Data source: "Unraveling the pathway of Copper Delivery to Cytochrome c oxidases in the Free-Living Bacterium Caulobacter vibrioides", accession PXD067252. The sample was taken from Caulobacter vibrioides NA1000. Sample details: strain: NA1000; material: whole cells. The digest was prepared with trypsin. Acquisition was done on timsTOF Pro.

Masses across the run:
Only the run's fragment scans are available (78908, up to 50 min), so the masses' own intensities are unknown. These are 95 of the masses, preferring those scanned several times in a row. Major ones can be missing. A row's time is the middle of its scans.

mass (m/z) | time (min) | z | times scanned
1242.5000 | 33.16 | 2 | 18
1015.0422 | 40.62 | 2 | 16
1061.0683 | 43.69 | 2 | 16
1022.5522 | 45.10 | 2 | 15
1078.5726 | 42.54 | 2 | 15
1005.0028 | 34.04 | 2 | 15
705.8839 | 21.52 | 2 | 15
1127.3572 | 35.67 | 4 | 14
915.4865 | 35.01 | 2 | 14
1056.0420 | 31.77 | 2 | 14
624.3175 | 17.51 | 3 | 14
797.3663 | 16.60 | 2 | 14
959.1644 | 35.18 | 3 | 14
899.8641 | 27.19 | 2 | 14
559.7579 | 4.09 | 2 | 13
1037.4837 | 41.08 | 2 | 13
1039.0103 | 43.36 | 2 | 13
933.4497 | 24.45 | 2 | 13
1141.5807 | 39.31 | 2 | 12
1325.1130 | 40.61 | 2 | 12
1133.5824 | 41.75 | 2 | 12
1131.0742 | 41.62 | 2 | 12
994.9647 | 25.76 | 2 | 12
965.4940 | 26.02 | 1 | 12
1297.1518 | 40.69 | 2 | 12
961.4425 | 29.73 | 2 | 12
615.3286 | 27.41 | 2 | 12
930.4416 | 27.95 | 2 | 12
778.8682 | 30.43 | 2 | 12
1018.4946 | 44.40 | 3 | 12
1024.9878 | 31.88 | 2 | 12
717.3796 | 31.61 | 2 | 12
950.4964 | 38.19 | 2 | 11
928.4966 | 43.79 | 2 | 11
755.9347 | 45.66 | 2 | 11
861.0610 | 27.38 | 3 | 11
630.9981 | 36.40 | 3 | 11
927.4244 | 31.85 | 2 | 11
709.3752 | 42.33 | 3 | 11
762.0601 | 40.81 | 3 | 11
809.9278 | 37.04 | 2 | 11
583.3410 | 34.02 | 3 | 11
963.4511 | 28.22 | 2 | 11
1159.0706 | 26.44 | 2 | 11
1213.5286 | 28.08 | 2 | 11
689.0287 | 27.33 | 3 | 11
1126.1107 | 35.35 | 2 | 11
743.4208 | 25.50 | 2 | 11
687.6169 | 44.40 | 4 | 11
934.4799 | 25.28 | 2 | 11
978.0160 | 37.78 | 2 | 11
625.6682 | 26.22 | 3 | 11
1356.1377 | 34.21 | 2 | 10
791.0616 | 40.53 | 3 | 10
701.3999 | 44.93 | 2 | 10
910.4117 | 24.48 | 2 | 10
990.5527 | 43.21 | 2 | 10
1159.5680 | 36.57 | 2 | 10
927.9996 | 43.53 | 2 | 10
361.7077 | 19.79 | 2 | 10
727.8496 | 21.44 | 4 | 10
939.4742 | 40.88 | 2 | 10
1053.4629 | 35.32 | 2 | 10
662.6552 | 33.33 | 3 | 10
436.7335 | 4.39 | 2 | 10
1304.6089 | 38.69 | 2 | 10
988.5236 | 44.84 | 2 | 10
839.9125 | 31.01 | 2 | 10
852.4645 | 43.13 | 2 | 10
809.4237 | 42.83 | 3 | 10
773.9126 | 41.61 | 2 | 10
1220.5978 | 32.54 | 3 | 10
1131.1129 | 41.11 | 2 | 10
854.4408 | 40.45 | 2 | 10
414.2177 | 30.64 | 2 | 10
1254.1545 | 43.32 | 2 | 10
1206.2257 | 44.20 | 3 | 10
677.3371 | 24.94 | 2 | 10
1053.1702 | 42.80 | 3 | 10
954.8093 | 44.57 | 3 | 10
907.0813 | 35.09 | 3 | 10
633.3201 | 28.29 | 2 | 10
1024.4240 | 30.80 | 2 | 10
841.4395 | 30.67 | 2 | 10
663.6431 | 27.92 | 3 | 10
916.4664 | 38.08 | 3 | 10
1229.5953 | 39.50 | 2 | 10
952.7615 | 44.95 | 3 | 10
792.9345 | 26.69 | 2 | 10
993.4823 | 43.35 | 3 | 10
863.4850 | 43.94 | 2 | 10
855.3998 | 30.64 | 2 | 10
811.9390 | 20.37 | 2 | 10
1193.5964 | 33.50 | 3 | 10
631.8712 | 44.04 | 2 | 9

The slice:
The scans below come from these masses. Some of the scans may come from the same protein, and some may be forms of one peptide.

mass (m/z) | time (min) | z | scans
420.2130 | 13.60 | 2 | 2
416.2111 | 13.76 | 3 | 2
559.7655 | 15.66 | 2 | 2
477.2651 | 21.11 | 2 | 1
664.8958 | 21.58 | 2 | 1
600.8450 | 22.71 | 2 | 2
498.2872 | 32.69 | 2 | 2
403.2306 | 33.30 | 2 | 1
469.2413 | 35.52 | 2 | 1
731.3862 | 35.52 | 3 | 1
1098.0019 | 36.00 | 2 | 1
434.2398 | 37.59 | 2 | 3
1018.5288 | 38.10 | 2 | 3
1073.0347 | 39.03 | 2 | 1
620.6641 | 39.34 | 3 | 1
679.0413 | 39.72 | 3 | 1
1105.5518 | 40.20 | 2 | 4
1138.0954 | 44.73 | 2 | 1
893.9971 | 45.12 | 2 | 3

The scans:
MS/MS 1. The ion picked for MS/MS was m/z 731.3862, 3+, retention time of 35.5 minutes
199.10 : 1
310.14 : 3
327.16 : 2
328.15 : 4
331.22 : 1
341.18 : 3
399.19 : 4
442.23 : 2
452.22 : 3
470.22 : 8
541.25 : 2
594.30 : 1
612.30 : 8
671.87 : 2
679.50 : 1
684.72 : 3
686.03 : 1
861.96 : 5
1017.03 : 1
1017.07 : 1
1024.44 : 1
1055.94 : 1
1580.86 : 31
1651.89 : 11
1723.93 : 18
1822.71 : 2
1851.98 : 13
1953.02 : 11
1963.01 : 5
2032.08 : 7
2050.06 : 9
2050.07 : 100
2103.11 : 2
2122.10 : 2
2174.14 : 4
Assignment: AAPTEAAPAASGPLPTPVFDRR
Assignment confidence: 90%
Fragment assignments:
331.22,y2 +RR
1580.86,y15
1651.89,y16 +A
861.96,y17^2+ +A
1851.98,y18 +E
1953.02,y19 +T
2050.07,y20 +P
341.18,b4
470.22,b5 +E
541.25,b6 +A
612.30,b7 +A
2032.08,y20-H2O
1017.03,y20-NH3^2+
2103.11,y21-H2O
452.22,b5-H2O
594.30,b7-H2O
442.23,a5
310.14,PTE-H2O internal
327.16,PAAS internal
328.15,PTE internal
399.19,APTE internal

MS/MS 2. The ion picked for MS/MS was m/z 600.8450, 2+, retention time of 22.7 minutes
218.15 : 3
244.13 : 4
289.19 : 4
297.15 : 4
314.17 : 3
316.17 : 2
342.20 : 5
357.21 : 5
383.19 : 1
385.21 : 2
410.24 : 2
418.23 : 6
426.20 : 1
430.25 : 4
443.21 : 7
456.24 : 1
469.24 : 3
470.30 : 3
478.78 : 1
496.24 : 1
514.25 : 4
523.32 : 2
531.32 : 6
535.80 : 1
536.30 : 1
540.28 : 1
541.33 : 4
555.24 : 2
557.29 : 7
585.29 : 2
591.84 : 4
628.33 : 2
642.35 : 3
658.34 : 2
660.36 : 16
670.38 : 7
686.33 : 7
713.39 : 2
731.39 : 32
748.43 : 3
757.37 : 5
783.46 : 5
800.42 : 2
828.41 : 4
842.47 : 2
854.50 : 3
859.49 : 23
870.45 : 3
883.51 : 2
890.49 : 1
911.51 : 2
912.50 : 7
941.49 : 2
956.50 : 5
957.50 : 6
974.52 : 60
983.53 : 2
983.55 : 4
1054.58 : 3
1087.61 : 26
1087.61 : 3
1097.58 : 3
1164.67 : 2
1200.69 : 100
Assignment: IIDKAELEAAK
Assignment confidence: 99%
Fragment assignments:
218.15,y2 +AK
289.19,y3 +A
418.23,y4 +E
531.32,y5 +L
660.36,y6 +E
731.39,y7 +A
859.49,y8 +K
430.25,y8^2+
974.52,y9 +D
1087.61,y10 +I
342.20,b3 +IID
470.30,b4 +K
541.33,b5 +A
670.38,b6 +E
783.46,b7 +L
912.50,b8 +E
983.55,b9 +A
1054.58,b10 +A
642.35,y6-H2O
713.39,y7-H2O
956.50,y9-H2O
957.50,y9-NH3
523.32,b5-H2O
591.84,p-H2O^2+
1200.69,p
244.13,DK internal
357.21,IDK internal
385.21,LEAA internal

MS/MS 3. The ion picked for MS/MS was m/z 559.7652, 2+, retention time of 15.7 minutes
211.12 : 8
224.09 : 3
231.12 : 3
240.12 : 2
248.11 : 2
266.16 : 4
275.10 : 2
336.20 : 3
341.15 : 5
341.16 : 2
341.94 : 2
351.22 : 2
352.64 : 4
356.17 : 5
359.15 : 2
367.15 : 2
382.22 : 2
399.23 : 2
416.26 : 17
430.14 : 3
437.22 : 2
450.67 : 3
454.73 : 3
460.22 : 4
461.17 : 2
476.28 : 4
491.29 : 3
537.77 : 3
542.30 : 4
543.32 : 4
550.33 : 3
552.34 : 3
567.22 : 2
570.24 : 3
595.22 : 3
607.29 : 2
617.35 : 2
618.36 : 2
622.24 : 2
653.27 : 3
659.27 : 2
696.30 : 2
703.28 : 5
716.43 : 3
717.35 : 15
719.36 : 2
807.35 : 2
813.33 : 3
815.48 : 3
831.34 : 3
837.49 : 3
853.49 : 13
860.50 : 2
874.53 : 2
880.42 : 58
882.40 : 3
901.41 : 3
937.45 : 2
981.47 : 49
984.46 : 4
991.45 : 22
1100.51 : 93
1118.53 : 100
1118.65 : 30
Assignment: HTYGEDQIR
Assignment confidence: 99%
Fragment assignments:
416.26,y3 +QIR
717.35,y6 +GED
880.42,y7 +Y
981.47,y8 +T
703.28,b6
831.34,b7 +Q
399.23,y3-NH3
570.24,b5-H2O
813.33,b7-H2O
211.12,a2
1118.53,p

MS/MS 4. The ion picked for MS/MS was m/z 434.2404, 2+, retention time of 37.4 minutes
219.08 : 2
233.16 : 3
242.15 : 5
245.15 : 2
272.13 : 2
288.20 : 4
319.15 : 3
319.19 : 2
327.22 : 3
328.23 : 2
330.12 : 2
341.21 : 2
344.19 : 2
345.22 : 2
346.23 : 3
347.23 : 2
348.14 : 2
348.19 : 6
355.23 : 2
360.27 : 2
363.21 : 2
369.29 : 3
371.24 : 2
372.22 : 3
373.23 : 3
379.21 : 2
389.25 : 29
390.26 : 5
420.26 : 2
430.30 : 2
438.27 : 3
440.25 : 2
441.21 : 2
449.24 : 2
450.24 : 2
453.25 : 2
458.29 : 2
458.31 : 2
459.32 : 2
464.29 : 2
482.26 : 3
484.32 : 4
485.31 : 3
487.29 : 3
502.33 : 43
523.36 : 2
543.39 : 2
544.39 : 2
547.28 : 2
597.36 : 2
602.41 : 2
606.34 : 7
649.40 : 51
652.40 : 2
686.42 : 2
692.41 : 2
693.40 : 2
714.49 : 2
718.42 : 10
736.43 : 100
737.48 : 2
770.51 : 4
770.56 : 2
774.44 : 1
Assignment: MSFITLR
Assignment confidence: 99%
Fragment assignments:
288.20,y2 +LR
389.25,y3 +T
502.33,y4 +I
649.40,y5 +F
736.43,y6 +S
371.24,y3-H2O
372.22,y3-NH3
484.32,y4-H2O
485.31,y4-NH3
718.42,y6-H2O
348.14,b3-H2O
348.19,SFI internal
449.24,SFIT internal

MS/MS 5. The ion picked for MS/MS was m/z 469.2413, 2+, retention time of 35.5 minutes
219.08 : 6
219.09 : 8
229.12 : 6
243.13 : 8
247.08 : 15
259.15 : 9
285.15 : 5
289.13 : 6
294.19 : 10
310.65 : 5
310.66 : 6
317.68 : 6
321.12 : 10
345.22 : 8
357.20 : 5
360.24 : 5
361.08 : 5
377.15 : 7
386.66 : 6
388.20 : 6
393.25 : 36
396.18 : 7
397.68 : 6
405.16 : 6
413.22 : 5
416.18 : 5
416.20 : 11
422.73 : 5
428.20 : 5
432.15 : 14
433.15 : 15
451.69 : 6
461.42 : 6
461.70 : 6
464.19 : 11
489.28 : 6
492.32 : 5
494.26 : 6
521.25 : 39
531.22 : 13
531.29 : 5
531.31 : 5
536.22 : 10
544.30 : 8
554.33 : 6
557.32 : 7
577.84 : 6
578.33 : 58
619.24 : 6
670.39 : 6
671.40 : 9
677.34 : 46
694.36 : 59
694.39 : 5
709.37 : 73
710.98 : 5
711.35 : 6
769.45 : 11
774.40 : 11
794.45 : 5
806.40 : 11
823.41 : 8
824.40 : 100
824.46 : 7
Assignment: LDMGQVFK
Assignment confidence: 90%
Fragment assignments:
294.19,y2 +FK
393.25,y3 +V
578.33,y5 +GQ
709.37,y6 +M
824.40,y7 +D
229.12,b2 +LD
806.40,y7-H2O
285.15,GQV internal
416.20,MGQV internal
432.15,DMGQ internal

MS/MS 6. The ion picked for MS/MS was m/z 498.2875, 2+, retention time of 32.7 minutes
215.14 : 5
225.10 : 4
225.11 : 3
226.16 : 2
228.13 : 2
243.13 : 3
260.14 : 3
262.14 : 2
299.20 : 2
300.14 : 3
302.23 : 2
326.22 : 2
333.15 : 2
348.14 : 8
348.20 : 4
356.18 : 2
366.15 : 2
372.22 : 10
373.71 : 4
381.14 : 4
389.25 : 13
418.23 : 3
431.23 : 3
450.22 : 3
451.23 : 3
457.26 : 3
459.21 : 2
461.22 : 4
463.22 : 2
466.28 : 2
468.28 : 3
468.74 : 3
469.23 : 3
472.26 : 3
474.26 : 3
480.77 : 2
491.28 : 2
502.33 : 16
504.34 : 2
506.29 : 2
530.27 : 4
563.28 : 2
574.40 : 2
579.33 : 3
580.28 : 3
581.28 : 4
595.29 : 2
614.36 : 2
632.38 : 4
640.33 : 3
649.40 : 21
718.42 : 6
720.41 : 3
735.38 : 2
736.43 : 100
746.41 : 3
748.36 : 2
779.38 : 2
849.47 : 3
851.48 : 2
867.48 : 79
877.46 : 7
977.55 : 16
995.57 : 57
Compared with scan 4, this peptide measures about 128.09 Da heavier. Recurring here: scan 4's y3, y4, y5 and y6.
Assignment: KMSFITLR
Assignment confidence: 99%
Fragment assignments:
389.25,y3 +TLR
502.33,y4 +I
649.40,y5 +F
736.43,y6 +S
867.48,y7 +M
260.14,b2 +KM
372.22,y3-NH3
632.38,y5-NH3
718.42,y6-H2O
849.47,y7-H2O
995.57,p
215.14,IT internal

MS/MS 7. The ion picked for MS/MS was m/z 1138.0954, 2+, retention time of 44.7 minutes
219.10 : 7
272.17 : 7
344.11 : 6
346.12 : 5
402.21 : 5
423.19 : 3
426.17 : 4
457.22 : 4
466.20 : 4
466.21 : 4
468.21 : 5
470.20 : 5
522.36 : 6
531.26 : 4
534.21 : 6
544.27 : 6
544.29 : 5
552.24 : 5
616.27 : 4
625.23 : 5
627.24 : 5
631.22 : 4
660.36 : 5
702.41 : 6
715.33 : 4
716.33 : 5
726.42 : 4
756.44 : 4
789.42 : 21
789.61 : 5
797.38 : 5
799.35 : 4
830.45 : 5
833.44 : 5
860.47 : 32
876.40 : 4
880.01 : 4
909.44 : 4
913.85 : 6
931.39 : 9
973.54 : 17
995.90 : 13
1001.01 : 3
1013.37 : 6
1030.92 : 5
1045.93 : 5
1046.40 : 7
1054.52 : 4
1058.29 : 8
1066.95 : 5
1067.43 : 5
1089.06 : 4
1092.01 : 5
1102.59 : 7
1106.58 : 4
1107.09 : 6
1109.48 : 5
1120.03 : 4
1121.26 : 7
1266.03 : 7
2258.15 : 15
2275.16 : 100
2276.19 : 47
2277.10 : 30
Assignment: VVDNGTFVNNLEIAPILGM(ox)SR
Assignment confidence: 90%
Fragment assignments:
466.21,y4
789.42,y7 +PIL
860.47,y8 +A
973.54,y9 +I
1102.59,y10 +E
468.21,b5-NH3
715.33,b7-H2O
716.33,b7-NH3

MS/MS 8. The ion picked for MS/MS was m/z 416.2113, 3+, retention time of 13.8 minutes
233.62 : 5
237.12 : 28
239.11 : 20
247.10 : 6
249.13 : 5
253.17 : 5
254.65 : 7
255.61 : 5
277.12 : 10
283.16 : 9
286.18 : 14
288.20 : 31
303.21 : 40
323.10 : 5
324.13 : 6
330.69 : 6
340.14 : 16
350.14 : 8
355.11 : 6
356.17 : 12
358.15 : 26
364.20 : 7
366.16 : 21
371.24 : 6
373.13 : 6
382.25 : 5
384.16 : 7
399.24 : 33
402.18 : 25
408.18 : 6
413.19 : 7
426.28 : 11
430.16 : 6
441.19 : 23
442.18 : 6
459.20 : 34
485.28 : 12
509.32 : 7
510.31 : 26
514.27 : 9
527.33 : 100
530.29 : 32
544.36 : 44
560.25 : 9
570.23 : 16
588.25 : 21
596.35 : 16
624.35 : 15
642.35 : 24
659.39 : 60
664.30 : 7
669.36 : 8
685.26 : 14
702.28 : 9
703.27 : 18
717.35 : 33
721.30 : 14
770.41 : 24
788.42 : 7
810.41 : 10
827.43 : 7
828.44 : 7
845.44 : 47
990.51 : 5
Compared with scan 3, this peptide measures about 128.10 Da heavier. Recurring here: scan 3's b6. Shifted by that mass: that scan's y3 to 544.36 (y4 here), y6 to 845.44 (y7 here).
Assignment: HTYGEDQIRK
Assignment confidence: 99%
Fragment assignments:
303.21,y2 +RK
544.36,y4 +QI
659.39,y5 +D
788.42,y6 +E
845.44,y7 +G
239.11,b2 +HT
402.18,b3 +Y
459.20,b4 +G
588.25,b5 +E
703.27,b6 +D
286.18,y2-NH3
527.33,y4-NH3
642.35,y5-NH3
770.41,y6-H2O
827.43,y7-H2O
990.51,y8-H2O
384.16,b3-H2O
441.19,b4-H2O
570.23,b5-H2O
685.26,b6-H2O
560.25,a5
430.16,GEDQ internal

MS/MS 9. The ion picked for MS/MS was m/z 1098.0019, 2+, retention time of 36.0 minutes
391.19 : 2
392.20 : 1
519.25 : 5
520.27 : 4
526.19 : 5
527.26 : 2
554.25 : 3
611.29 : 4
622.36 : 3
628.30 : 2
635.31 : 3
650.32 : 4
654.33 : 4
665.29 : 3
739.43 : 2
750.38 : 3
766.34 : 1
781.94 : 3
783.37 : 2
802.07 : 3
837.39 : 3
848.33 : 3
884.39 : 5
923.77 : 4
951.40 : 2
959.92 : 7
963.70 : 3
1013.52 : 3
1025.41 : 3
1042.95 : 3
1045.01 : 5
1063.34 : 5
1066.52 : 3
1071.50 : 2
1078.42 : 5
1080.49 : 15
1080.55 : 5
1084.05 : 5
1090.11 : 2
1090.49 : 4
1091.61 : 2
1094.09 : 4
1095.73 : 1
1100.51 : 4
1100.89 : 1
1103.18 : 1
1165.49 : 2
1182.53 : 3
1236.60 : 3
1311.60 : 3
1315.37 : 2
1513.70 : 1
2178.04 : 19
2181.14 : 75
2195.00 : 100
Assignment: LYNYGATTETPFSDM(ox)NGLGK
Assignment confidence: 90%
Fragment assignments:
635.31,y6
837.39,y8 +SD
1182.53,y11 +TPF
1311.60,y12 +E
1513.70,y14 +TT
959.92,y18^2+
391.19,b3 +LYN
554.25,b4 +Y
611.29,b5 +G
783.37,b7 +AT
951.40,y18-NH3^2+
665.29,b6-NH3
766.34,b7-NH3
2195.00,p

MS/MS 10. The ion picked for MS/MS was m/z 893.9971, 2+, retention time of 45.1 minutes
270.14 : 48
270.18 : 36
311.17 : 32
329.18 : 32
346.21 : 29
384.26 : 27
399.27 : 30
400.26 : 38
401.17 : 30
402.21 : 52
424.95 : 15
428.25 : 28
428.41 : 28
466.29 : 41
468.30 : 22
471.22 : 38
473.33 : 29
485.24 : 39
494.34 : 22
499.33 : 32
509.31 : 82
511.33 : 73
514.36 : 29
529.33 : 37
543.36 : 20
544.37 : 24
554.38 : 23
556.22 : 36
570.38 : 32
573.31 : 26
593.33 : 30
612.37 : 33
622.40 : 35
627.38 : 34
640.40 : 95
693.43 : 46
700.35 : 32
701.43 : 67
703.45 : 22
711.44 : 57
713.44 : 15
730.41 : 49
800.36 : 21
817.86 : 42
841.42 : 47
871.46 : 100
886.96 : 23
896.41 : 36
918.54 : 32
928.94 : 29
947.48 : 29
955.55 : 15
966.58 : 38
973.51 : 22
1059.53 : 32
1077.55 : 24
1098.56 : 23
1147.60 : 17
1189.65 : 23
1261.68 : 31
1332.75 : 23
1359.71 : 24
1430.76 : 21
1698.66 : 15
Assignment: GASLVVLAC(cam)NTASAIALR
Assignment confidence: 90%
Fragment assignments:
543.36,y5
701.43,y7 +AS
1147.60,y11
329.18,b4
428.25,b5 +V
640.40,b7 +VL
711.44,b8 +A
871.46,b9 +C(cam)
612.37,y6-H2O
1059.53,y10-NH3
311.17,b4-H2O
509.31,b6-H2O
622.40,b7-H2O
693.43,b8-H2O

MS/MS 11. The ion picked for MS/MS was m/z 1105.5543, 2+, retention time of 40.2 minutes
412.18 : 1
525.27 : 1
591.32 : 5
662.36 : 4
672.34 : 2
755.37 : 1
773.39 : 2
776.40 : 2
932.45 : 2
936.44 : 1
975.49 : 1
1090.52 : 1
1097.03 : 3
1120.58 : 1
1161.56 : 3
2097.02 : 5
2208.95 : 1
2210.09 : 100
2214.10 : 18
Assignment: LPQADFTYLADQANAPYGVR
Assignment confidence: 99%
Fragment assignments:
591.32,y5
662.36,y6 +A
776.40,y7 +N
975.49,y9 +QA
1090.52,y10 +D
1161.56,y11 +A
525.27,b5
672.34,b6 +F
773.39,b7 +T
936.44,b8 +Y
1120.58,b10 +LA
755.37,b7-H2O
1097.03,p-NH3^2+
2210.09,p
412.18,FTY internal

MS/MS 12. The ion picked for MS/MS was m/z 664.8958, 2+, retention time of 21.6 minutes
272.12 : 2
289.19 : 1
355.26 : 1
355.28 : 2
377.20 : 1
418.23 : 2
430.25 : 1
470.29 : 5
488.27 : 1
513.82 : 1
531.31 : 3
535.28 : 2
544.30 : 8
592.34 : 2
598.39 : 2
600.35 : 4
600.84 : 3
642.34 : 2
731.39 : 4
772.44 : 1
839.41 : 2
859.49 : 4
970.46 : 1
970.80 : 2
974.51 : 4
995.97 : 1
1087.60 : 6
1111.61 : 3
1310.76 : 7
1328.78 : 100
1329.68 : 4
Against scan 2, the neutral mass is about 128.10 Da heavier. The peaks in common include scan 2's y3, y4, y5, y7, y8, y8^2+, y9 and y10. Moved by the same mass: that scan's b3 to 470.29 (b4 here), b4 to 598.39 (b5 here).
Assignment: KIIDKAELEAAK
Assignment confidence: 99%
Fragment assignments:
289.19,y3 +AAK
418.23,y4 +E
531.31,y5 +L
731.39,y7 +AE
859.49,y8 +K
430.25,y8^2+
974.51,y9 +D
1087.60,y10 +I
544.30,y10^2+
600.84,y11^2+ +I
355.28,b3 +KII
470.29,b4 +D
598.39,b5 +K
642.34,y6-H2O
592.34,y11-NH3^2+
1328.78,p
272.12,EAA internal

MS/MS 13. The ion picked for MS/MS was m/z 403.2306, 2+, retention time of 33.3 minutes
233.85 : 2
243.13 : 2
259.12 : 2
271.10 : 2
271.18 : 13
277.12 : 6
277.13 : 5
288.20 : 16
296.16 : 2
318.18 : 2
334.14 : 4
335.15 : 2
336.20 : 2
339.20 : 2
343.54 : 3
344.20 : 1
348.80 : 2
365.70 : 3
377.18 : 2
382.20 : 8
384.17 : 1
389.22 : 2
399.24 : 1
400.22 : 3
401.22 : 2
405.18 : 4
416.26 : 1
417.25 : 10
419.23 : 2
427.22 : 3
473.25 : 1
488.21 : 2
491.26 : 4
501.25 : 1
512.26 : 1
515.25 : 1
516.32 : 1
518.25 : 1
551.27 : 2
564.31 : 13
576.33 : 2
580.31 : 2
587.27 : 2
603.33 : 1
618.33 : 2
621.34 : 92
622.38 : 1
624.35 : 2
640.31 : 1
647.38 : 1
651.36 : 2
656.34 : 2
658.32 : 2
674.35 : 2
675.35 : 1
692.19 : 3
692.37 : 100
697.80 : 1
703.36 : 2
Assignment: IAGFELR
Assignment confidence: 99%
Fragment assignments:
288.20,y2 +LR
417.25,y3 +E
564.31,y4 +F
621.34,y5 +G
692.37,y6 +A
389.22,b4
271.18,y2-NH3
399.24,y3-H2O
400.22,y3-NH3
674.35,y6-H2O
675.35,y6-NH3
243.13,EL internal
277.12,FE internal
334.14,GFE internal

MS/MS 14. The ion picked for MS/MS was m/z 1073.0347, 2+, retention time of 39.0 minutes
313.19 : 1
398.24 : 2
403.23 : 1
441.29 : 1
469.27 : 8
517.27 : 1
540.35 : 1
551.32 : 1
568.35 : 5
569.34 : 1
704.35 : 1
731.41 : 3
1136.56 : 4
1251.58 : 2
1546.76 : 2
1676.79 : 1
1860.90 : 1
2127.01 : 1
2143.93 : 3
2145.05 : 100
Assignment: GVQLAVYYDAQHPWNIDR
Assignment confidence: 55%
Next best: GVQLAVYYDPQHAWNIDR [35%]
More than one peptide fits the precursor and some of the fragments.
Fragment assignments, taking the likeliest candidate:
403.23,y3 +IDR
517.27,y4 +N
1136.56,y9
1251.58,y10 +D
1676.79,y13 +VYY
1860.90,y15 +LA
398.24,b4
469.27,b5 +A
568.35,b6 +V
731.41,b7 +Y
551.32,b6-NH3
540.35,a6
2145.05,p
313.19,QLA internal

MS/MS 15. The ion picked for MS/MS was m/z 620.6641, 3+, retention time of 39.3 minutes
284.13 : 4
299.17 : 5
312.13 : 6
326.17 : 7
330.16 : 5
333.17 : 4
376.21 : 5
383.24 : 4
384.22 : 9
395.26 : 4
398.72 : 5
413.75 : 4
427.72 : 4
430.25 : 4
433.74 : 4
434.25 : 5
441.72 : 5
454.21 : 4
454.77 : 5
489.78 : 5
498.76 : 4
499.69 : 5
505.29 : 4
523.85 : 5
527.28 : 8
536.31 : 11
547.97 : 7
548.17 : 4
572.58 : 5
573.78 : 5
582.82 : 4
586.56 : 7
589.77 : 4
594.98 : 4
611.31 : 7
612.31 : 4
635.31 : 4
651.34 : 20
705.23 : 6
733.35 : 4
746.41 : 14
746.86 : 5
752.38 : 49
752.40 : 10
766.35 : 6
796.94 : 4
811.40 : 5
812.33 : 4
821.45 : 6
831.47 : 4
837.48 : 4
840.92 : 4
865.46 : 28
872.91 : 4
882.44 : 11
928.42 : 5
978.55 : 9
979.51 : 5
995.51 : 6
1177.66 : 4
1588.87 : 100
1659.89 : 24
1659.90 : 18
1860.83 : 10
Assignment: AEAPADKQALITDLFEK
Assignment confidence: 99%
Fragment assignments:
536.31,y4
651.34,y5 +D
326.17,y5^2+
752.38,y6 +T
865.46,y7 +I
978.55,y8 +L
489.78,y8^2+
1177.66,y10 +QA
746.41,y13^2+ +ADK
1588.87,y14 +P
1659.89,y15 +A
811.40,b8
882.44,b9 +A
441.72,b9^2+
995.51,b10 +L
821.45,y15-H2O^2+
333.17,b7-H2O^2+
611.31,PADKQA internal

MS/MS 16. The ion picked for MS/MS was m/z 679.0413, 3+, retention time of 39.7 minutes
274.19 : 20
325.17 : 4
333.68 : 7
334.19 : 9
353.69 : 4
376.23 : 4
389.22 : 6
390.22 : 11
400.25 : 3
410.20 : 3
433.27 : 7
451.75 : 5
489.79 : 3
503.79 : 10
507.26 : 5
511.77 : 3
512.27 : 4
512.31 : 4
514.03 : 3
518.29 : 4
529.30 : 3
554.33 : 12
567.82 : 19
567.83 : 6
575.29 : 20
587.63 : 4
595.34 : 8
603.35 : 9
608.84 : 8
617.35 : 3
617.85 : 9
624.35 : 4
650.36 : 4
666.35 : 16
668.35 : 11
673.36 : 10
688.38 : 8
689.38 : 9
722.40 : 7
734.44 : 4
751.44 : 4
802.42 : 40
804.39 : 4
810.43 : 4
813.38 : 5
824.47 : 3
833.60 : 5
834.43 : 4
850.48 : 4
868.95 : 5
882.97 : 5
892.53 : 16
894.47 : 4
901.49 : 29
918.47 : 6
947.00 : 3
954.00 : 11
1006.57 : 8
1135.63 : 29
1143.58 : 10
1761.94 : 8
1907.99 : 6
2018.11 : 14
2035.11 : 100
Assignment: KATVEHLLNQVNLWDVR
Assignment confidence: 99%
Fragment assignments:
274.19,y2 +VR
389.22,y3 +D
575.29,y4 +W
688.38,y5 +L
802.42,y6 +N
901.49,y7 +V
1143.58,y9 +NQ
918.47,y15^2+
954.00,y16^2+ +A
400.25,b4
529.30,b5 +E
666.35,b6 +H
333.68,b6^2+
390.22,b7^2+ +L
892.53,b8 +L
1006.57,b9 +N
503.79,b9^2+
567.82,b10^2+ +Q
617.35,b11^2+ +V
1761.94,b15
512.27,b5-NH3
325.17,b6-NH3^2+
608.84,b11-NH3^2+
722.40,b13-NH3^2+
673.36,p-NH3^3+
2035.11,p

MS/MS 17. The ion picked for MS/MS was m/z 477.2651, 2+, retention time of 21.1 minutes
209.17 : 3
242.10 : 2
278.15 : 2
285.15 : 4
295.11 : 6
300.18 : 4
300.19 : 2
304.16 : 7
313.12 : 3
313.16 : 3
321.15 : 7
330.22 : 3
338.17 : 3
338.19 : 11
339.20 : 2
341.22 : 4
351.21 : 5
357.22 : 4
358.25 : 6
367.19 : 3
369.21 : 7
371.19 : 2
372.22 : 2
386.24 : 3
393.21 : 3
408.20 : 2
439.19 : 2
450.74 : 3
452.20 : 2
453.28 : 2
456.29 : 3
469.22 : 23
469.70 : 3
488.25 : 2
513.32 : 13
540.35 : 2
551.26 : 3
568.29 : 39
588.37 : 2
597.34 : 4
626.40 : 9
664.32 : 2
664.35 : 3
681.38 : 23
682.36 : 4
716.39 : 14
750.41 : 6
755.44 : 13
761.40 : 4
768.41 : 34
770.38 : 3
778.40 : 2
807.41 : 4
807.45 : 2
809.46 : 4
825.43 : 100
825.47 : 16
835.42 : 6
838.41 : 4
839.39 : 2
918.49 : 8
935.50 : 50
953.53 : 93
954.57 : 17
Assignment: KGSLVMYR
Assignment confidence: 99%
Fragment assignments:
338.19,y2 +YR
469.22,y3 +M
568.29,y4 +V
681.38,y5 +L
768.41,y6 +S
825.43,y7 +G
386.24,b4
321.15,y2-NH3
452.20,y3-NH3
551.26,y4-NH3
664.35,y5-NH3
750.41,y6-H2O
807.41,y7-H2O
369.21,b4-NH3
761.40,b7-H2O
358.25,a4
953.53,p
357.22,GSLV internal
Another precursor seems to contribute: KAELGPALR (2+), giving y4 456.29, y5 513.32, y6 626.40, y7 755.44

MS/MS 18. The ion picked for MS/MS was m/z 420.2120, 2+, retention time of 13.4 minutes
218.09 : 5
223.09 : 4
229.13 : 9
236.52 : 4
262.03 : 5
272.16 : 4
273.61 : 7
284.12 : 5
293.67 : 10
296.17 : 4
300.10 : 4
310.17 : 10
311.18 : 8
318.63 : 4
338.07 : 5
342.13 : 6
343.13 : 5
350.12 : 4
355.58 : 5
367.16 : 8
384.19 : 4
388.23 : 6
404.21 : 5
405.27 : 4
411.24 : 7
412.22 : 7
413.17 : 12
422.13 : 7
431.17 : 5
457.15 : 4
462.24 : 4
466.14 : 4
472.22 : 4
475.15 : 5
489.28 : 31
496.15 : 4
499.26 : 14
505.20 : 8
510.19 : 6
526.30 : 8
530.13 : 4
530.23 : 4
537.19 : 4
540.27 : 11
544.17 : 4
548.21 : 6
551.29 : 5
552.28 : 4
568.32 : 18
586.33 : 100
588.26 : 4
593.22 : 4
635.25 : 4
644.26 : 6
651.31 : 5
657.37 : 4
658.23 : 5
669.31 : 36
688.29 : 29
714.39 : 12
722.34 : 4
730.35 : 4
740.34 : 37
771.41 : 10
Assignment: VAEETYK
Assignment confidence: 95%
Fragment assignments:
310.17,y2 +YK
540.27,y4 +ET
669.31,y5 +E
740.34,y6 +A
651.31,y5-H2O
722.34,y6-H2O
272.16,a3

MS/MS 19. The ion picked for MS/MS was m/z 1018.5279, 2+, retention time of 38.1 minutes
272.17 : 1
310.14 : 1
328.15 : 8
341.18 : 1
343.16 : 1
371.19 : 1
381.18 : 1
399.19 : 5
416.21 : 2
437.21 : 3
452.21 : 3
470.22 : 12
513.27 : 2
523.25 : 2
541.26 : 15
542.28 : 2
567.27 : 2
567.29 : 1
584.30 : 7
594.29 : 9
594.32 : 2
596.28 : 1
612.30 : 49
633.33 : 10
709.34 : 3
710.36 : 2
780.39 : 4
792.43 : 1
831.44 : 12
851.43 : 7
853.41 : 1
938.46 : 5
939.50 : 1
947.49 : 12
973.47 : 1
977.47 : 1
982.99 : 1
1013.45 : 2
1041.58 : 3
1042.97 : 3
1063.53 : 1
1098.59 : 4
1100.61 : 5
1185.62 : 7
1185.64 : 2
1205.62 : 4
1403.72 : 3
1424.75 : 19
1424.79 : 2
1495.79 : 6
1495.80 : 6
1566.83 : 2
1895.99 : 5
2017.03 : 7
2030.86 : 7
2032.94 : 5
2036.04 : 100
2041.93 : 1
Against scan 1, the neutral mass is about 156.10 Da lighter. The peaks in common include scan 1's b4, b5, b6 and b7. Moved by the same mass: that scan's y15 to 1424.75 (y14 here), y16 to 1495.79 (y15 here).
Assignment: AAPTEAAPAASGPLPTPVFDR
Assignment confidence: 99%
Fragment assignments:
437.21,y3 +FDR
633.33,y5 +PV
831.44,y7 +PT
1041.58,y9 +PL
1098.59,y10 +G
1185.62,y11 +S
1424.75,y14 +PAA
1495.79,y15 +A
1566.83,y16 +A
947.49,y19^2+ +PTE
982.99,y20^2+ +A
341.18,b4
470.22,b5 +E
541.26,b6 +A
612.30,b7 +A
709.34,b8 +P
780.39,b9 +A
851.43,b10 +A
938.46,b11 +S
1205.62,b14 +GPL
1403.72,b16 +PT
452.21,b5-H2O
523.25,b6-H2O
594.29,b7-H2O
977.47,b12-H2O
513.27,a6
584.30,a7
2036.04,p
310.14,PTE-H2O internal
328.15,PTE internal
399.19,APTE internal
567.27,PTEAAP internal

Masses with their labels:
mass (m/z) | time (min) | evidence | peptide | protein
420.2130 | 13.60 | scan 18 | VAEETYK | Aminopeptidase N (A0A0H3CCT8)
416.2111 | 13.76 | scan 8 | HTYGEDQIRK | Aminopeptidase N (A0A0H3CCT8)
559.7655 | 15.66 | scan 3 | HTYGEDQIR | Aminopeptidase N (A0A0H3CCT8)
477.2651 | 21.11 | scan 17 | KGSLVMYR | Aminopeptidase N (A0A0H3CCT8)
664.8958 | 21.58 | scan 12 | KIIDKAELEAAK | ABC transporter ATP-binding protein (A0A0H3CDR3)
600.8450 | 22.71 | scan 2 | IIDKAELEAAK | ABC transporter ATP-binding protein (A0A0H3CDR3)
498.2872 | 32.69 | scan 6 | KMSFITLR | Aminopeptidase N (A0A0H3CCT8)
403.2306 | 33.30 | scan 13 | IAGFELR | Aminopeptidase N (A0A0H3CCT8)
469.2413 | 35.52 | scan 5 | LDMGQVFK | Aminopeptidase N (A0A0H3CCT8)
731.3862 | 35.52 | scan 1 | AAPTEAAPAASGPLPTPVFDRR | Aminopeptidase N (A0A0H3CCT8)
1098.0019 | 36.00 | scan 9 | LYNYGATTETPFSDM(ox)NGLGK | Aminopeptidase N (A0A0H3CCT8)
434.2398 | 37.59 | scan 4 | MSFITLR | Aminopeptidase N (A0A0H3CCT8)
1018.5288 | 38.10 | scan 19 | AAPTEAAPAASGPLPTPVFDR | Aminopeptidase N (A0A0H3CCT8)
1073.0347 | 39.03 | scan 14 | GVQLAVYYDAQHPWNIDR (uncertain) | -
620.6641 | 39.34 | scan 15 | AEAPADKQALITDLFEK | Aminopeptidase N (A0A0H3CCT8)
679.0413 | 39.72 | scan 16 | KATVEHLLNQVNLWDVR | ABC transporter ATP-binding protein (A0A0H3CDR3)
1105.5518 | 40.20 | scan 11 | LPQADFTYLADQANAPYGVR | murI
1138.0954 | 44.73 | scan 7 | VVDNGTFVNNLEIAPILGM(ox)SR | Aminopeptidase N (A0A0H3CCT8)
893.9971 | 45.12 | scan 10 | GASLVVLAC(cam)NTASAIALR | murI

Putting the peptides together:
- Scans 1, 3, 4, 5, 6, 7, 8, 9, 13, 15, 17, 18 and 19: 13 peptides of Aminopeptidase N (CCNA_03680, A0A0H3CCT8). These scans cover residues 5-11, 279-300, 312-319, 499-518, 704-711, 725-745, 840-846, 971-980, 1016-1023 and 1063-1079 of its 1195 residues.
- Scans 2, 12 and 16: 3 peptides of ABC transporter ATP-binding protein (CCNA_03681, A0A0H3CDR3). These scans cover residues 111-127 and 230-241 of its 294 residues.
- Scans 10 and 11: 2 peptides of Glutamate racemase (murI, A0A0H3CCL4). These scans cover residues 22-41 and 61-78 of its 282 residues.